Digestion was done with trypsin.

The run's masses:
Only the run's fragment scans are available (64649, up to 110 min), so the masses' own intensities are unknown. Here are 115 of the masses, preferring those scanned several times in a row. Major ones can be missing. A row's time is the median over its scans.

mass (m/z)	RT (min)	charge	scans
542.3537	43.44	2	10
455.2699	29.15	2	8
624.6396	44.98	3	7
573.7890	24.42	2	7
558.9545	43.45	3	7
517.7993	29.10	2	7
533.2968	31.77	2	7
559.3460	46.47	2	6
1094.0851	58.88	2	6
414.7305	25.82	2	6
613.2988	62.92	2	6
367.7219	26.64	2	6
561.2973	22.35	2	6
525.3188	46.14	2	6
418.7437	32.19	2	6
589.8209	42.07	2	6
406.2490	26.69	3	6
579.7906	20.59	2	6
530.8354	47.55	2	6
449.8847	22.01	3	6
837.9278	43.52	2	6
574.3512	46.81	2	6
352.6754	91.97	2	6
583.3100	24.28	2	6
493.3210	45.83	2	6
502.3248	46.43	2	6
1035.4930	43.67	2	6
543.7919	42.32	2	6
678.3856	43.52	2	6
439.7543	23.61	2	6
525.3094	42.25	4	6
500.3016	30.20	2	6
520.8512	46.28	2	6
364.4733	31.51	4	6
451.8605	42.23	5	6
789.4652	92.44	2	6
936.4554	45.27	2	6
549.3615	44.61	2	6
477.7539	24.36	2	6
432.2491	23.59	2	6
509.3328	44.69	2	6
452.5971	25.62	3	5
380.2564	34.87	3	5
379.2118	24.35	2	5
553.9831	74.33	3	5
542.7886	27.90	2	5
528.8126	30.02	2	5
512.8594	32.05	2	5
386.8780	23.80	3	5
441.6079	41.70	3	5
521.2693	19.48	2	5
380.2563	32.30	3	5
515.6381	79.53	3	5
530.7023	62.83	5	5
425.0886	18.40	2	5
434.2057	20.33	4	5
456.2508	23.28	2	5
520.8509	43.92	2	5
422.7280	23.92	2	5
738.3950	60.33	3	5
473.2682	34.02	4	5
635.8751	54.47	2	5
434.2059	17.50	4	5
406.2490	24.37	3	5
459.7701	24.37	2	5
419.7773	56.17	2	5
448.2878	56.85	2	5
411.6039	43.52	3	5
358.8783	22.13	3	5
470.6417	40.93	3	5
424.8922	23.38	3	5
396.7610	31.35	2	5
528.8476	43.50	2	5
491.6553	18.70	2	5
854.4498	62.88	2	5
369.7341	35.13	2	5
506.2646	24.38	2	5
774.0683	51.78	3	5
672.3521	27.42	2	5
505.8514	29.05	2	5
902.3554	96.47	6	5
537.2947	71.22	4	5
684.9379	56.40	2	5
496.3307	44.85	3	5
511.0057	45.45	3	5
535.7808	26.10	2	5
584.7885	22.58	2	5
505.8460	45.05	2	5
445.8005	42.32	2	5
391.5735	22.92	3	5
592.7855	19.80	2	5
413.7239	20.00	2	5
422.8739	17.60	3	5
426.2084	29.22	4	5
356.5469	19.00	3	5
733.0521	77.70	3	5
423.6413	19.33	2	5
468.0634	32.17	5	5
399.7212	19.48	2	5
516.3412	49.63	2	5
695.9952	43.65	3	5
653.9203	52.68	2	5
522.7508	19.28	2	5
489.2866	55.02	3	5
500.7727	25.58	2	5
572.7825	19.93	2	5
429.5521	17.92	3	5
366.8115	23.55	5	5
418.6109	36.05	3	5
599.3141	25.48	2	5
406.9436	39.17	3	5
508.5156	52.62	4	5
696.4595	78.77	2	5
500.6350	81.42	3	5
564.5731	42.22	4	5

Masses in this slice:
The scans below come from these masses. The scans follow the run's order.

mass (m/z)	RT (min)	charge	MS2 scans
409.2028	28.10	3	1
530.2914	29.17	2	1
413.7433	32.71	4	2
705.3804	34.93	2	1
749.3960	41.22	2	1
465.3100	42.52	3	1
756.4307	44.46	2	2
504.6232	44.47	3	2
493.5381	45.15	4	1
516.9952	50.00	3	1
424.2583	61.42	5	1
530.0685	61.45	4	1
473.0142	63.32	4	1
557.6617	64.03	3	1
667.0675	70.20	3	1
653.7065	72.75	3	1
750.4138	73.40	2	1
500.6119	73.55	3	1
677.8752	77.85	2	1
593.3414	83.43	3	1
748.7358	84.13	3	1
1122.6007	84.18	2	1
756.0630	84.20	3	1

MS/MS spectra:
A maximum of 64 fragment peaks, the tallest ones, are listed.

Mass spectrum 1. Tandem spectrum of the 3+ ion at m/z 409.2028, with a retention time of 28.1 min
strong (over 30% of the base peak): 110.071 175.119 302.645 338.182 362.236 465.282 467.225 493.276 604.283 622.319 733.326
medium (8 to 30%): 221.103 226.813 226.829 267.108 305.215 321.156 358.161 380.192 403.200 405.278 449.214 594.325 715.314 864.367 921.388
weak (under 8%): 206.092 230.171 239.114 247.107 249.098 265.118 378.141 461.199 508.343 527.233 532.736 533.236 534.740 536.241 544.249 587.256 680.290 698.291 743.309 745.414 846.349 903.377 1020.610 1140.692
Peak annotations: y1 +R = 175.119, y2 +Y = 338.182, y3 +E = 467.225, y4 +H = 604.283, y4^2 = 302.645, y5 +E = 733.326, y6 +M = 864.367, b1 +(tmtpro)-G = 362.236, b2 +M = 493.276, b3 +E = 622.319, b4^2 +H = 380.192, y2-17 = 321.156, y3-18 = 449.214, y4-17 = 587.256, y5-18 = 715.314, y5-18^2 = 358.161, y6-18 = 846.349, a2 = 465.282, a3 = 594.325, precursor-18^3 = 403.200, int EH-28 = 239.114, int EH-18 = 249.098, int EH = 267.108, immonium H = 110.071, tag ion = 305.215
Best match: (tmtpro)-GMEHEYR (very high, 99%)

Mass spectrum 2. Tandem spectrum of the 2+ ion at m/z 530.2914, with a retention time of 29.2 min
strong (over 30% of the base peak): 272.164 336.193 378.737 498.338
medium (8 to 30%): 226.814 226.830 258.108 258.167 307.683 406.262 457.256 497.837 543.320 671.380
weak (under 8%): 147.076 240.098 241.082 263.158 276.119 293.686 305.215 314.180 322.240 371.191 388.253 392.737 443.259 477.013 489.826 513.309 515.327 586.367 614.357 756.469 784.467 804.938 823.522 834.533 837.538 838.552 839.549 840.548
Peak annotations: y1 +Q = 147.076, y2 +E = 276.119, b1 +(tmtpro)-T = 406.262, b2 +H = 543.320, b3 +A = 614.357, b4 +G = 671.380, b4^2 = 336.193, b5 +I = 784.467, b5^2 = 392.737, b6^2 +E = 457.256, y2-18 = 258.108, y3-18 = 371.191, a2 = 515.327, a3 = 586.367, a5 = 756.469, tag ion = 305.215
Best match: (tmtpro)-THAGIEQ (very high, 99%)

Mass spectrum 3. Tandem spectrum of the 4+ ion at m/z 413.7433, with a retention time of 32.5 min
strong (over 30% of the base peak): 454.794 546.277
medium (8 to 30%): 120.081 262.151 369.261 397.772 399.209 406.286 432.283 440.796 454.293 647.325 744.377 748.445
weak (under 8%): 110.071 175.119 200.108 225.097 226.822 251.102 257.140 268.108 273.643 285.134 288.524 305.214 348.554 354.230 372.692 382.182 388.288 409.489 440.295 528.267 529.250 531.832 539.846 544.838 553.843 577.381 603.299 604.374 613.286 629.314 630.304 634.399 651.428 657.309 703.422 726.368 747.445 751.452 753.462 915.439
Peak annotations: y1 +R = 175.119, y2 +S = 262.151, y3 +H = 399.209, y3^2 = 200.108, y4 +F = 546.277, y4^2 = 273.643, y5 +T = 647.325, y6 +P = 744.377, y6^2 = 372.692, y8 +GN = 915.439, b1^2 +(tmtpro)-K(tmtpro) = 369.261, b2^2 +G = 397.772, b3^2 +N = 454.794, b5^2 +PT = 553.843, y3-17 = 382.182, y4-18 = 528.267, y4-17 = 529.250, y5-18 = 629.314, y5-17 = 630.304, y6-18 = 726.368, b5-18^2 = 544.838, precursor-17^4 = 409.489, int HS = 225.097, int FH-28 = 257.140, int FH = 285.134, immonium H = 110.071, immonium F = 120.081, tag ion = 305.214
Best match: (tmtpro)-K(tmtpro)GNPTFHSR (very high, 99%)

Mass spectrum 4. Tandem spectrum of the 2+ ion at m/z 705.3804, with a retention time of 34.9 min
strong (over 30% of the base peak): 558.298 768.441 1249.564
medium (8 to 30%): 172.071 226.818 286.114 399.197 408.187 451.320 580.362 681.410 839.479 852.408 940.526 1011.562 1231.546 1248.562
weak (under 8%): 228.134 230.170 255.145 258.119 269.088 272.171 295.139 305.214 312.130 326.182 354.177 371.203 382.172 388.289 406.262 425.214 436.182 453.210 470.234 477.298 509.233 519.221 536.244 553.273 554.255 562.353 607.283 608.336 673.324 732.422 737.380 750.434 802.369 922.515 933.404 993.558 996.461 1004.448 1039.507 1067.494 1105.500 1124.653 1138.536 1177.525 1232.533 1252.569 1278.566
Peak annotations: y1 +K(tmtpro) = 451.320, y2 +E = 580.362, y3 +T = 681.410, y4 +S = 768.441, y5 +A = 839.479, y6 +T = 940.526, y7 +A = 1011.562, y8 +L = 1124.653, b2 +NG = 172.071, b3 +N = 286.114, b4 +L = 399.197, b5 +A = 470.234, y2-18 = 562.353, y4-18 = 750.434, y6-18 = 922.515, y7-18 = 993.558, b3-17 = 269.088, b4-17 = 382.172, b5-17 = 453.210, b6-18 = 553.273, b6-17 = 554.255, a3 = 258.119, a4 = 371.203, int NL = 228.134, tag ion = 305.214
Best match: NGNLATASTEK(tmtpro) (very high, 99%)

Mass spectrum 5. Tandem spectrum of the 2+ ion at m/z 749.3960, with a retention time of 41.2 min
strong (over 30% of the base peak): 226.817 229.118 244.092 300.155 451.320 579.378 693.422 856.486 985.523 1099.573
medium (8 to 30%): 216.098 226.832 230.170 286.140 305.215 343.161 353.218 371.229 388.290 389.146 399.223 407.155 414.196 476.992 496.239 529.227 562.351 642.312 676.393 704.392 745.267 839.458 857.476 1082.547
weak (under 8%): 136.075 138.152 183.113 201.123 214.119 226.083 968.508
Peak annotations: y1 +K(tmtpro) = 451.320, y2 +Q = 579.378, y3 +N = 693.422, y4 +Y = 856.486, y5 +E = 985.523, y6 +N = 1099.573, b2 +ID = 229.118, b3 +A = 300.155, b4 +V = 399.223, b6 +NE = 642.312, y2-17 = 562.351, y3-17 = 676.393, y4-17 = 839.458, y5-17 = 968.508, y6-17 = 1082.547, b5-17 = 496.239, a2 = 201.123, a4 = 371.229, int VN = 214.119, int NE-28 = 216.098, int NE-18 = 226.083, int NE = 244.092, int DAV = 286.140, int VNE = 343.161, int NEY-18 = 389.146, int NEY = 407.155, int AVNE = 414.196, immonium Y = 136.075, tag ion = 305.215
Best match: IDAVNEYNQK(tmtpro) (very high, 99%)

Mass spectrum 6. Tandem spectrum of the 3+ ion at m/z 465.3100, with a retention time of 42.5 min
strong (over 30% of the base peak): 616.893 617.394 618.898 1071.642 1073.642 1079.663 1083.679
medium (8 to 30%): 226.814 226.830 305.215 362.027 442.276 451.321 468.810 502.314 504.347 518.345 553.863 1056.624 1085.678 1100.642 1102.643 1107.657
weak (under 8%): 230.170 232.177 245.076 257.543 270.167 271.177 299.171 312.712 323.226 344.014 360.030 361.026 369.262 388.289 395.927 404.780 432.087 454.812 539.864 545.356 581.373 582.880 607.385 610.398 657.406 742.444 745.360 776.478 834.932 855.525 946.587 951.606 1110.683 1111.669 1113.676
Peak annotations: y6 = 657.406, b1^2 +(tmtpro)-K(tmtpro) = 369.262, b2^2 +A = 404.780, b3^2 +Q = 468.810, b4^2 +V = 518.345, b5^2 +A = 553.863, y2-17 = 271.177, tag ion = 305.215
Best match: (tmtpro)-K(tmtpro)AQVALR (high, 90%)

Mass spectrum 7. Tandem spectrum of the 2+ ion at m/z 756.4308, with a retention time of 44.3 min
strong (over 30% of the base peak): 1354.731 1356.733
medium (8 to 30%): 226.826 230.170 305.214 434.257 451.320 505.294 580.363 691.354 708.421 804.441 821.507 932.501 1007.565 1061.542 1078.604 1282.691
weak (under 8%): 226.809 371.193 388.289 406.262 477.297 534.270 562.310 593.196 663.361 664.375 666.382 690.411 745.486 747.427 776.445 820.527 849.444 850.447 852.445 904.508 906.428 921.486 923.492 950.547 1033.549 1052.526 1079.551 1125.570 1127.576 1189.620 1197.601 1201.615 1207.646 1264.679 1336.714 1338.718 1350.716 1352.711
Peak annotations: y1 +K(tmtpro) = 451.320, y2 +E = 580.363, y3 +Q = 708.421, y4 +L = 821.507, y5 +E = 950.547, y6 +G = 1007.565, y7 +A = 1078.604, b1 +(tmtpro)-Q(deam) = 434.257, b2 +A = 505.294, b3 +G = 562.310, b4 +E = 691.354, b5 +L = 804.441, b6 +Q = 932.501, b7 +E = 1061.542, y3-18 = 690.411, a1 = 406.262, a2 = 477.297, a4 = 663.361, a5 = 776.445, a6 = 904.508, a7 = 1033.549, precursor-18^2 = 747.427, int ELQ = 371.193, tag ion = 305.214
Best match: (tmtpro)-Q(deam)AGELQEK(tmtpro) (very high, 99%)

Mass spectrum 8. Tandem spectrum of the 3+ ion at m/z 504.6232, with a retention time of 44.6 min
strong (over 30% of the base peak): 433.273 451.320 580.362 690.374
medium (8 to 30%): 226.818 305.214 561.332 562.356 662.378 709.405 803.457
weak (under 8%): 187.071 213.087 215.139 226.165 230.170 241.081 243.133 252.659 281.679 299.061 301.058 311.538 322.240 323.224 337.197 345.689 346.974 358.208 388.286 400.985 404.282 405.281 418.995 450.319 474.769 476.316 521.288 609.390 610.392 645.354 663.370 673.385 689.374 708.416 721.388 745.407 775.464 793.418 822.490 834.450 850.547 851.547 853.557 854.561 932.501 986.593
The same neutral mass as scan 7, at another charge and at about the same time. A modification may sit on another residue here, which would move the fragments between the two sites. Recurring here: scan 7's b6, y1 and y2.
Peak annotations: y1 +K(tmtpro) = 451.320, y1^2 = 226.165, y2 +E = 580.362, y3 +Q(deam) = 709.405, y4 +L = 822.490, b1 +(tmtpro)-Q = 433.273, b3 +AG = 561.332, b4 +E = 690.374, b5 +L = 803.457, b6 +Q(deam) = 932.501, y2-18 = 562.356, y2-18^2 = 281.679, a1 = 405.281, a2 = 476.316, a4 = 662.378, a5 = 775.464, int GE = 187.071, int EL-28 = 215.139, int EL = 243.133, tag ion = 305.214
Best match: (tmtpro)-QAGELQ(deam)EK(tmtpro) (very high, 99%)

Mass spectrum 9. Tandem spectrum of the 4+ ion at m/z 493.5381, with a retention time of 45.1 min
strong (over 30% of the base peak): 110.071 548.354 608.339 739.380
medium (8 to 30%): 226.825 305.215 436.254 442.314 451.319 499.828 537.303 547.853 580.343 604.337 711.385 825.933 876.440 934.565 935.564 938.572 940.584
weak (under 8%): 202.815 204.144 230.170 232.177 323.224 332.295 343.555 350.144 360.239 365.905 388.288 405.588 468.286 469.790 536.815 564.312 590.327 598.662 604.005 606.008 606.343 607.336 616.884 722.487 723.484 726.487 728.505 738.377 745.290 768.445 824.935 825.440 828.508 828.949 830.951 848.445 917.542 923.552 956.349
Peak annotations: y1 +K(tmtpro) = 451.319, y2^2 +K(tmtpro) = 442.314, y3^2 +D = 499.828, y4^2 +P = 548.354, y4^3 = 365.905, y5^2 +H = 616.884, y8^2 +TAM = 768.445, b1 +(tmtpro)-M = 436.254, b2 +T = 537.303, b3 +A = 608.339, b4 +M = 739.380, b5 +H = 876.440, b3-18 = 590.327, a3 = 580.343, a4 = 711.385, a5 = 848.445, int HPD = 350.144, immonium H = 110.071, tag ion = 305.215
Best match: (tmtpro)-MTAMHPDK(tmtpro)K(tmtpro) (very high, 99%)

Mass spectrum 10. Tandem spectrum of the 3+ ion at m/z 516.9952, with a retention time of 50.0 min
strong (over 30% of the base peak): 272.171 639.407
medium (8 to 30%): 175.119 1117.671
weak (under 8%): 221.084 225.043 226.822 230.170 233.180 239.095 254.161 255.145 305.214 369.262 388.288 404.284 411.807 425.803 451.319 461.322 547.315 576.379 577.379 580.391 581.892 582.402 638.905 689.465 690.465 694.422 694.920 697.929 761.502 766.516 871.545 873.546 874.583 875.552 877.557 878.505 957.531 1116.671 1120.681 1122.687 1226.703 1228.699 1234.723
Peak annotations: y1 +R = 175.119, y2 +P = 272.171, b1^2 +(tmtpro)-K(tmtpro) = 369.262, b2^2 +I = 425.803, b3^2 +A = 461.322, b5^2 +LQ = 581.892, b6^2 +D = 639.407, y2-18 = 254.161, y2-17 = 255.145, tag ion = 305.214
Best match: (tmtpro)-K(tmtpro)IALQDPR (high, 85%)

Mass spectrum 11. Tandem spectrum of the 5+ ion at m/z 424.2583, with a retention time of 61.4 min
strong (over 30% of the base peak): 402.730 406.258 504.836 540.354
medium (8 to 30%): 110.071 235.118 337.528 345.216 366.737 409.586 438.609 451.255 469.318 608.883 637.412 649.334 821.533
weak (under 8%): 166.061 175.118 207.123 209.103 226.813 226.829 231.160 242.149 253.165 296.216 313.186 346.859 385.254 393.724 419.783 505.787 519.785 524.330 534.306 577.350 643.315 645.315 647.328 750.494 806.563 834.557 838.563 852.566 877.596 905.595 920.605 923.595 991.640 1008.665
Peak annotations: y1 +R = 175.118, y3 +PL = 385.254, y7 = 838.563, y7^2 = 419.783, y8^2 +V = 469.318, y9 +A = 1008.665, y9^2 = 504.836, y10^2 +A = 540.354, y11^2 +H = 608.883, y11^3 = 406.258, y12^3 +P = 438.609, b1^2 +(tmtpro)-R = 231.160, b3^2 +ID = 345.216, b4^2 +D = 402.730, b5^2 +P = 451.255, b6^2 +H = 519.785, b6^3 = 346.859, y4-17 = 524.330, y5-17 = 637.412, y6-17 = 750.494, y7-17 = 821.533, y8-17 = 920.605, y9-17 = 991.640, b4-18^2 = 393.724, int PH-28 = 207.123, int HA = 209.103, int PH = 235.118, int AAV = 242.149, int AAVA = 313.186, immonium H = 110.071
Best match: (tmtpro)-RIDDPHAAVAILRPLR (very high, 99%)

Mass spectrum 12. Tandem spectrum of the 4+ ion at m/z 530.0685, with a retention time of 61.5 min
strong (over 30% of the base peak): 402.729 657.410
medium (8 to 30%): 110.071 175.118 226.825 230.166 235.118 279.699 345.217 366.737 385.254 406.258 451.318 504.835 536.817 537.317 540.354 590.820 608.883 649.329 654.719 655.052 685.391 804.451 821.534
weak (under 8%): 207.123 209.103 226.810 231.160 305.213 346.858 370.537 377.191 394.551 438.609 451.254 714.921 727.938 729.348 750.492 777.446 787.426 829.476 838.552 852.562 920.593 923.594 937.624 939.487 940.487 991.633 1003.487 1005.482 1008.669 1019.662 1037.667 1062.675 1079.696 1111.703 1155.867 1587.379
Same neutral mass as scan 11, at another charge and at about the same time. The peaks in common include that scan's y3, y7, y9, y9^2, y10^2, y11^2, y11^3 and y12^3.
Peak annotations: y1 +R = 175.118, y3 +PL = 385.254, y7 = 838.552, y8 +V = 937.624, y9 +A = 1008.669, y9^2 = 504.835, y10 +A = 1079.696, y10^2 = 540.354, y11^2 +H = 608.883, y11^3 = 406.258, y12^2 +P = 657.410, y12^3 = 438.609, y13^2 +D = 714.921, b1^2 +(tmtpro)-R = 231.160, b3^2 +ID = 345.217, b4 +D = 804.451, b4^2 = 402.729, b5^2 +P = 451.254, b6^3 +H = 346.858, b7^3 +A = 370.537, b8^2 +A = 590.820, y6-17 = 750.492, y7-17 = 821.534, y8-17 = 920.593, y9-17 = 991.633, y10-17 = 1062.675, b4-17 = 787.426, int PH-28 = 207.123, int HA = 209.103, int PH = 235.118, int PHAA = 377.191, immonium H = 110.071, tag ion = 305.213
Best match: (tmtpro)-RIDDPHAAVAILRPLR (very high, 99%)

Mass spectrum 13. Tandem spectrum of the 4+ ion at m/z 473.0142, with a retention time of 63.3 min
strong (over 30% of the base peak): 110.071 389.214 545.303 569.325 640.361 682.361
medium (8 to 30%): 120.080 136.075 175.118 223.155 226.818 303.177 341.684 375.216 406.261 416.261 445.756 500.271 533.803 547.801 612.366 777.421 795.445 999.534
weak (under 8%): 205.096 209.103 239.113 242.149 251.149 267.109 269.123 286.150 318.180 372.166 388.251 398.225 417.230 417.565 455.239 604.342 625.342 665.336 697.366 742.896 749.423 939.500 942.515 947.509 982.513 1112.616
Peak annotations: y1 +R = 175.118, y2 +Q = 303.177, y3 +L = 416.261, y4 +E = 545.303, y5 +H = 682.361, y5^2 = 341.684, y6 +L = 795.445, y6^2 = 398.225, y7 +F = 942.515, y8 +G = 999.534, y8^2 = 500.271, y9 +I = 1112.616, y10^2 +H = 625.342, y10^3 = 417.230, b1 +(tmtpro)-T = 406.261, b2 +Y = 569.325, b3 +A = 640.361, b4 +H = 777.421, b4^2 = 389.214, b5^2 +I = 445.756, b7^2 +GF = 547.801, b8^2 +L = 604.342, y2-17 = 286.150, y5-17 = 665.336, y8-17 = 982.513, a3 = 612.366, a4 = 749.423, int GF = 205.096, int AH = 209.103, int HI-28 = 223.155, int HE-28 = 239.113, int LQ = 242.149, int HI = 251.149, int HE = 267.109, int IGF = 318.180, int YAH = 372.166, int HIGF = 455.239, immonium H = 110.071, immonium F = 120.080, immonium Y = 136.075, y10^3 M+1 = 417.565
Best match: (tmtpro)-TYAHIGFLHELQR (very high, 99%)

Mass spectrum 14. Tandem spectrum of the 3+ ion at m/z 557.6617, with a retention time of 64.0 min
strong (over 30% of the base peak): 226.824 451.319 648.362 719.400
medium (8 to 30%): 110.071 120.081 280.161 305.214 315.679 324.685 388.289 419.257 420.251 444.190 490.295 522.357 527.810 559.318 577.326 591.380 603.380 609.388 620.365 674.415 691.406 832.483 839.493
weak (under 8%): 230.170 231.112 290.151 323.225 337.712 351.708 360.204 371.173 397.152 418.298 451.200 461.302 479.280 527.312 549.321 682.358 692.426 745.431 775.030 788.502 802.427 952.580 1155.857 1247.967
Peak annotations: y1 +K(tmtpro) = 451.319, y2 +A = 522.357, y3 +S = 609.388, y4 +T(-h2o) = 692.426, y5 +F = 839.493, y5^2 = 420.251, y6 +L = 952.580, b1 +(tmtpro)-N = 419.257, b2 +A = 490.295, b3 +S = 577.326, b4 +A = 648.362, b5 +A = 719.400, b6 +L = 832.483, y3-18 = 591.380, y4-18 = 674.415, y4-18^2 = 337.712, b3-18 = 559.318, a4 = 620.365, a5 = 691.406, int FT(-h2o) = 231.112, immonium F = 120.081, tag ion = 305.214
Best match: (tmtpro)-NASAALFT(-h2o)SAK(tmtpro) (moderate, 80%) or (tmtpro)-NASAALFTS(-h2o)AK(tmtpro) (very low, 10%)
The fragments leave the site open.

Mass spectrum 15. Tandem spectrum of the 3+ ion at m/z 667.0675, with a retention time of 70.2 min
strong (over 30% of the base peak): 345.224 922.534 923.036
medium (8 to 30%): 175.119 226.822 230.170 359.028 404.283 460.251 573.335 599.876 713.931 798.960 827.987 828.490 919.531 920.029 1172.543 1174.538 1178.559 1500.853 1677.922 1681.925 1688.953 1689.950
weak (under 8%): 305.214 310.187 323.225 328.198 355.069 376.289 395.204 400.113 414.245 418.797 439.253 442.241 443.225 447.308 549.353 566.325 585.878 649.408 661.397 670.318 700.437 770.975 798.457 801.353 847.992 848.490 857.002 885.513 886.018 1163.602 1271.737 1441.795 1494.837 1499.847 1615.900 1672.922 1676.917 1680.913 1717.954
Peak annotations: y1 +R = 175.119, y3 +GI = 345.224, y4 +N(deam) = 460.251, y5 +L = 573.335, y11 = 1163.602, y12^2 +K(tmtpro) = 798.457, b1 +(tmtpro)-V = 404.283, b2^2 +K(tmtpro) = 418.797, b3^2 +G = 447.308, b5^2 +GF = 549.353, b6^2 +T = 599.876, b7^2 +V = 649.408, b8^2 +E = 713.931, b10^2 +LN(deam) = 827.987, y3-17 = 328.198, y4-18 = 442.241, y4-17 = 443.225, a1 = 376.289, tag ion = 305.214, y12^2 M+1 = 798.960, b10^2 M+1 = 828.490
Best match: (tmtpro)-VK(tmtpro)GGFTVELN(deam)GIR (very high, 99%)

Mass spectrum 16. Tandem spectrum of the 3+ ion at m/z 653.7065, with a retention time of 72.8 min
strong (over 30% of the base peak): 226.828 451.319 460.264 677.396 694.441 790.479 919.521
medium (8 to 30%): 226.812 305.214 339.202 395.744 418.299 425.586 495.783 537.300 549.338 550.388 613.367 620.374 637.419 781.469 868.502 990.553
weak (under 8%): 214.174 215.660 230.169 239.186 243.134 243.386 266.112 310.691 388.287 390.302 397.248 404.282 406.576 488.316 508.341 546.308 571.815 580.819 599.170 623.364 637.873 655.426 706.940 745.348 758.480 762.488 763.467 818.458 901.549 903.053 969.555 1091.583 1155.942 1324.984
Peak annotations: y1 +K(tmtpro) = 451.319, y2 +V = 550.388, y3 +S = 637.419, y4 +G = 694.441, y5 +S = 781.469, y6 +S = 868.502, y7 +T = 969.555, b1 +(tmtpro)-L = 418.299, b2 +M = 549.338, b3 +A = 620.374, b4 +G = 677.396, b5 +L = 790.479, b6 +E = 919.521, b7 +A = 990.553, y5-18 = 763.467, a1 = 390.302, a5 = 762.488, int LE = 243.134, tag ion = 305.214
Best match: (tmtpro)-LMAGLEATSSGSVK(tmtpro) (very high, 99%)

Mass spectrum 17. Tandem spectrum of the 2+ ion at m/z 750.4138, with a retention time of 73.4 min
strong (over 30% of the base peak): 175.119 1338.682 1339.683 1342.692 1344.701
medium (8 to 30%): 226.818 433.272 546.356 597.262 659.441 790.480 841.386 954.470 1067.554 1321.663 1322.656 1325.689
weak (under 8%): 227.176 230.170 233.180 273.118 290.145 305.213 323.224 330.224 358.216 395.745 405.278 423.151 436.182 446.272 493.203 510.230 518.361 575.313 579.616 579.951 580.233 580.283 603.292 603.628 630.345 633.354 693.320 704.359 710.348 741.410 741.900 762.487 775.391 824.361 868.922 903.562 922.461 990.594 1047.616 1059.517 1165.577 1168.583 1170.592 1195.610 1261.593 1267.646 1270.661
Peak annotations: y1 +R = 175.119, y2 +D = 290.145, y4 +GY = 510.230, y5 +S = 597.262, y6 +I = 710.348, y7 +M = 841.386, y8 +L = 954.470, y9 +L = 1067.554, b1 +(tmtpro)-Q = 433.272, b2 +L = 546.356, b3 +L = 659.441, b4 +M = 790.480, b5 +I = 903.562, b6 +S = 990.594, b7 +G = 1047.616, y2-17 = 273.118, y3-17 = 436.182, y4-17 = 493.203, y5-17 = 580.233, y6-17 = 693.320, y7-17 = 824.361, a1 = 405.278, a2 = 518.361, a4 = 762.487, precursor-18^2 = 741.410, precursor-17^2 = 741.900, int LLM = 358.216, int SGYD = 423.151, tag ion = 305.213
Best match: (tmtpro)-QLLMISGYDR (very high, 99%)

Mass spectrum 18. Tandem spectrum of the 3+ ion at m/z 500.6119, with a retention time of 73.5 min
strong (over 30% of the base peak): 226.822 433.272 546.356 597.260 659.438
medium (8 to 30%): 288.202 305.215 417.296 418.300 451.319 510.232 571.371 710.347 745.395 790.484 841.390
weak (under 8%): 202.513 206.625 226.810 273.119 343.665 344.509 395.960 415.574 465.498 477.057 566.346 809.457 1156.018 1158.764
Same neutral mass as scan 17, at another charge and at about the same time. Shared peaks include that scan's b1, b2, b3, b4, y4, y5, y6 and y7.
Peak annotations: y4 = 510.232, y5 +S = 597.260, y6 +I = 710.347, y7 +M = 841.390, b1 +(tmtpro)-Q = 433.272, b2 +L = 546.356, b3 +L = 659.438, b4 +M = 790.484, y2-17 = 273.119, tag ion = 305.215
Best match: (tmtpro)-QLLMISGYDR (very high, 99%)

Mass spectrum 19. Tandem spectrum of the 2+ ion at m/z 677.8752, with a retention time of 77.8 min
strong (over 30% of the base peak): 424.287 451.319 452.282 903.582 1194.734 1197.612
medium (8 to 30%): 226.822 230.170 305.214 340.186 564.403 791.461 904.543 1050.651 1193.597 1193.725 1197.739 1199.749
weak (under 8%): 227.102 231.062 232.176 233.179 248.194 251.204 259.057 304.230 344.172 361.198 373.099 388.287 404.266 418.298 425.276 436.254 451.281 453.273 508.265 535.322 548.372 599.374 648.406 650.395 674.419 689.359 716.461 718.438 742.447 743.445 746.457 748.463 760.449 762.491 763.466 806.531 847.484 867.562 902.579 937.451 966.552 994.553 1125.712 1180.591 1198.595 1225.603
Peak annotations: y2 +WR = 361.198, y3 +F = 508.265, y7 = 937.451, b1 +(tmtpro)-L = 418.298, b4 +NSV = 718.438, b5 +E = 847.484, b6 +F = 994.553, y2-17 = 344.172, a6 = 966.552, tag ion = 305.214
Best match: (tmtpro)-LNSVEFWR (high, 90%)

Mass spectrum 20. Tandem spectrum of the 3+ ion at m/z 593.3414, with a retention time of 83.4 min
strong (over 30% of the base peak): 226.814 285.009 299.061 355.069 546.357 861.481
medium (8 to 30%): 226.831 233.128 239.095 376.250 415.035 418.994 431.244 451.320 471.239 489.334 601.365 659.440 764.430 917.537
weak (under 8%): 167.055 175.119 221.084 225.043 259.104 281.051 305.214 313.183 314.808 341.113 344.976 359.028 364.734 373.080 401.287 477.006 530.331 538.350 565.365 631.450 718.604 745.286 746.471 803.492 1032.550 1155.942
Peak annotations: y1 +R = 175.119, y3 +LL = 401.287, y4 +E = 530.331, y5 +A = 601.365, y6 +Y = 764.430, y7 +P = 861.481, y7^2 = 431.244, y9 +GN = 1032.550, b1 +(tmtpro)-A = 376.250, b2 +L = 489.334, b3 +G = 546.357, b4 +L = 659.440, b5 +S = 746.471, b6 +G = 803.492, b7 +N = 917.537, int SGN = 259.104, tag ion = 305.214
Best match: (tmtpro)-ALGLSGNPYAELLR (very high, 99%)

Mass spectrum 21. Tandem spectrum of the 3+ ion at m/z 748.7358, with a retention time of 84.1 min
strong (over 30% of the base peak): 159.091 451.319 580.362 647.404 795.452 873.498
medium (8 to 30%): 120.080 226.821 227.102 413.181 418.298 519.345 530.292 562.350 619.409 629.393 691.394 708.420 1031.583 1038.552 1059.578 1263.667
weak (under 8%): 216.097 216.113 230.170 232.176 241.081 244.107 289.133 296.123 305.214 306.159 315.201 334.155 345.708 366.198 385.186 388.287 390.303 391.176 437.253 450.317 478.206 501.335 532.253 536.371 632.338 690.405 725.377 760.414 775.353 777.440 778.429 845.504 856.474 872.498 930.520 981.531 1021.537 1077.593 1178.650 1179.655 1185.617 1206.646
Peak annotations: y1 +K(tmtpro) = 451.319, y2 +E = 580.362, y3 +Q = 708.420, y4 +S = 795.452, y5 +W = 981.531, y6 +G = 1038.552, y7 +F = 1185.617, b1 +(tmtpro)-L = 418.298, b2 +T = 519.345, b3 +Q = 647.404, b5 +PE = 873.498, b6 +W = 1059.578, b7 +F = 1206.646, b8 +G = 1263.667, y2-18 = 562.350, y3-18 = 690.405, y3-17 = 691.394, y3-18^2 = 345.708, y4-18 = 777.440, y4-17 = 778.429, b2-18 = 501.335, b3-18 = 629.393, b5-17 = 856.474, a1 = 390.303, a3 = 619.409, a5 = 845.504, a6 = 1031.583, a7 = 1178.650, int SQ = 216.097, int GW-28 = 216.113, int PE = 227.102, int GW = 244.107, int WF-28 = 306.159, int WF = 334.155, int WFG = 391.176, int PEW = 413.181, int FGWS = 478.206, immonium F = 120.080, immonium W = 159.091, tag ion = 305.214, a7 M+1 = 1179.655
Best match: (tmtpro)-LTQPEWFGWSQEK(tmtpro) (very high, 99%)

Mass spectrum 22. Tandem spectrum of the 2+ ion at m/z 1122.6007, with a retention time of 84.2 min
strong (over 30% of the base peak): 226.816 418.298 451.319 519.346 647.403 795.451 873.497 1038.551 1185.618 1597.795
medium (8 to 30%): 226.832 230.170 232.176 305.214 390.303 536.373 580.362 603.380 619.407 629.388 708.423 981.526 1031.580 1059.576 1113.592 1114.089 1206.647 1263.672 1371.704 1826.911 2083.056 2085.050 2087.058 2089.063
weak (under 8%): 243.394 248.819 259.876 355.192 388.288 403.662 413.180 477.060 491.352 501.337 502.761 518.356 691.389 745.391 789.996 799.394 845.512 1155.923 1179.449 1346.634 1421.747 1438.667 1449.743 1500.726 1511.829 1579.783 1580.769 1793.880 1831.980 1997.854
Same neutral mass as scan 21, in a different charge state and at about the same time. Shared peaks include scan 21's b8, y1, y2, y3, y4, y5, y6 and y7.
Peak annotations: y1 +K(tmtpro) = 451.319, y2 +E = 580.362, y3 +Q = 708.423, y4 +S = 795.451, y5 +W = 981.526, y6 +G = 1038.551, y7 +F = 1185.618, y8 +W = 1371.704, y10 +PE = 1597.795, y10^2 = 799.394, y12 +TQ = 1826.911, b1 +(tmtpro)-L = 418.298, b2 +T = 519.346, b3 +Q = 647.403, b5 +PE = 873.497, b6 +W = 1059.576, b7 +F = 1206.647, b8 +G = 1263.672, b9 +W = 1449.743, b12 +SQE = 1793.880, y3-17 = 691.389, y10-18 = 1579.783, y10-17 = 1580.769, b2-18 = 501.337, b3-18 = 629.388, a1 = 390.303, a2 = 491.352, a3 = 619.407, a6 = 1031.580, a9 = 1421.747, precursor-18^2 = 1113.592, precursor-17^2 = 1114.089, int PEW = 413.180, tag ion = 305.214
Best match: (tmtpro)-LTQPEWFGWSQEK(tmtpro) (very high, 99%)

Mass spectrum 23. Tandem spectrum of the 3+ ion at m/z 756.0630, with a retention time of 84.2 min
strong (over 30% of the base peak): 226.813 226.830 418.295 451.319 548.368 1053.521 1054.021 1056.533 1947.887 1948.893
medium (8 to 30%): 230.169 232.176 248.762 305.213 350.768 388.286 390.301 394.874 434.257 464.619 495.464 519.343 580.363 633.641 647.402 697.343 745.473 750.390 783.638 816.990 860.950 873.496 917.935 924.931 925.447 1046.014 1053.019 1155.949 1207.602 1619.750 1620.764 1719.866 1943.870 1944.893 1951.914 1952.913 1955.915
Compared with scan 22, this peptide measures about 21.98 Da heavier. The peaks in common include that scan's b1, b2, b3, b5 and y1. Moved by the same mass: scan 22's y7 to 1207.602.
Peak annotations: y1 +K(tmtpro) = 451.319, y7 = 1207.602, y8^2 +W = 697.343, b1 +(tmtpro)-L = 418.295, b2 +T = 519.343, b3 +Q = 647.402, b5 +PE = 873.496, a1 = 390.301, precursor-17^3 = 750.390, tag ion = 305.213
Best match: (tmtpro)-LTQPEWFGWSQEK(tmtpro) with a sodium ion in place of a proton (+21.982 Da) (unlocalised) (high, 90%)

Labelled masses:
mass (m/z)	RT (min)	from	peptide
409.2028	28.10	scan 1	(tmtpro)-GMEHEYR
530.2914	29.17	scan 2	(tmtpro)-THAGIEQ
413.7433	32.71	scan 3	(tmtpro)-K(tmtpro)GNPTFHSR
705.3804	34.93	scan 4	NGNLATASTEK(tmtpro)
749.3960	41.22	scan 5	IDAVNEYNQK(tmtpro)
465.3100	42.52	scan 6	(tmtpro)-K(tmtpro)AQVALR
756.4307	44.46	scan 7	(tmtpro)-Q(deam)AGELQEK(tmtpro)
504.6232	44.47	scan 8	(tmtpro)-QAGELQ(deam)EK(tmtpro)
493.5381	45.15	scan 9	(tmtpro)-MTAMHPDK(tmtpro)K(tmtpro)
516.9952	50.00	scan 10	(tmtpro)-K(tmtpro)IALQDPR
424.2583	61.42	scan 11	(tmtpro)-RIDDPHAAVAILRPLR
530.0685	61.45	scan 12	(tmtpro)-RIDDPHAAVAILRPLR
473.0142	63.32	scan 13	(tmtpro)-TYAHIGFLHELQR
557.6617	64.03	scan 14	(tmtpro)-NASAALFT(-h2o)SAK(tmtpro) (site uncertain)
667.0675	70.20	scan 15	(tmtpro)-VK(tmtpro)GGFTVELN(deam)GIR
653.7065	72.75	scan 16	(tmtpro)-LMAGLEATSSGSVK(tmtpro)
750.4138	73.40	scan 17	(tmtpro)-QLLMISGYDR
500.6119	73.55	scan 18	(tmtpro)-QLLMISGYDR
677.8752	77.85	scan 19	(tmtpro)-LNSVEFWR
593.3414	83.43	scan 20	(tmtpro)-ALGLSGNPYAELLR
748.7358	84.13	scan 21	(tmtpro)-LTQPEWFGWSQEK(tmtpro)
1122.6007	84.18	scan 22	(tmtpro)-LTQPEWFGWSQEK(tmtpro)
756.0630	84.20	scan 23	(tmtpro)-LTQPEWFGWSQEK(tmtpro), carrying a sodium ion in place of a proton (+21.982 Da) at an undetermined site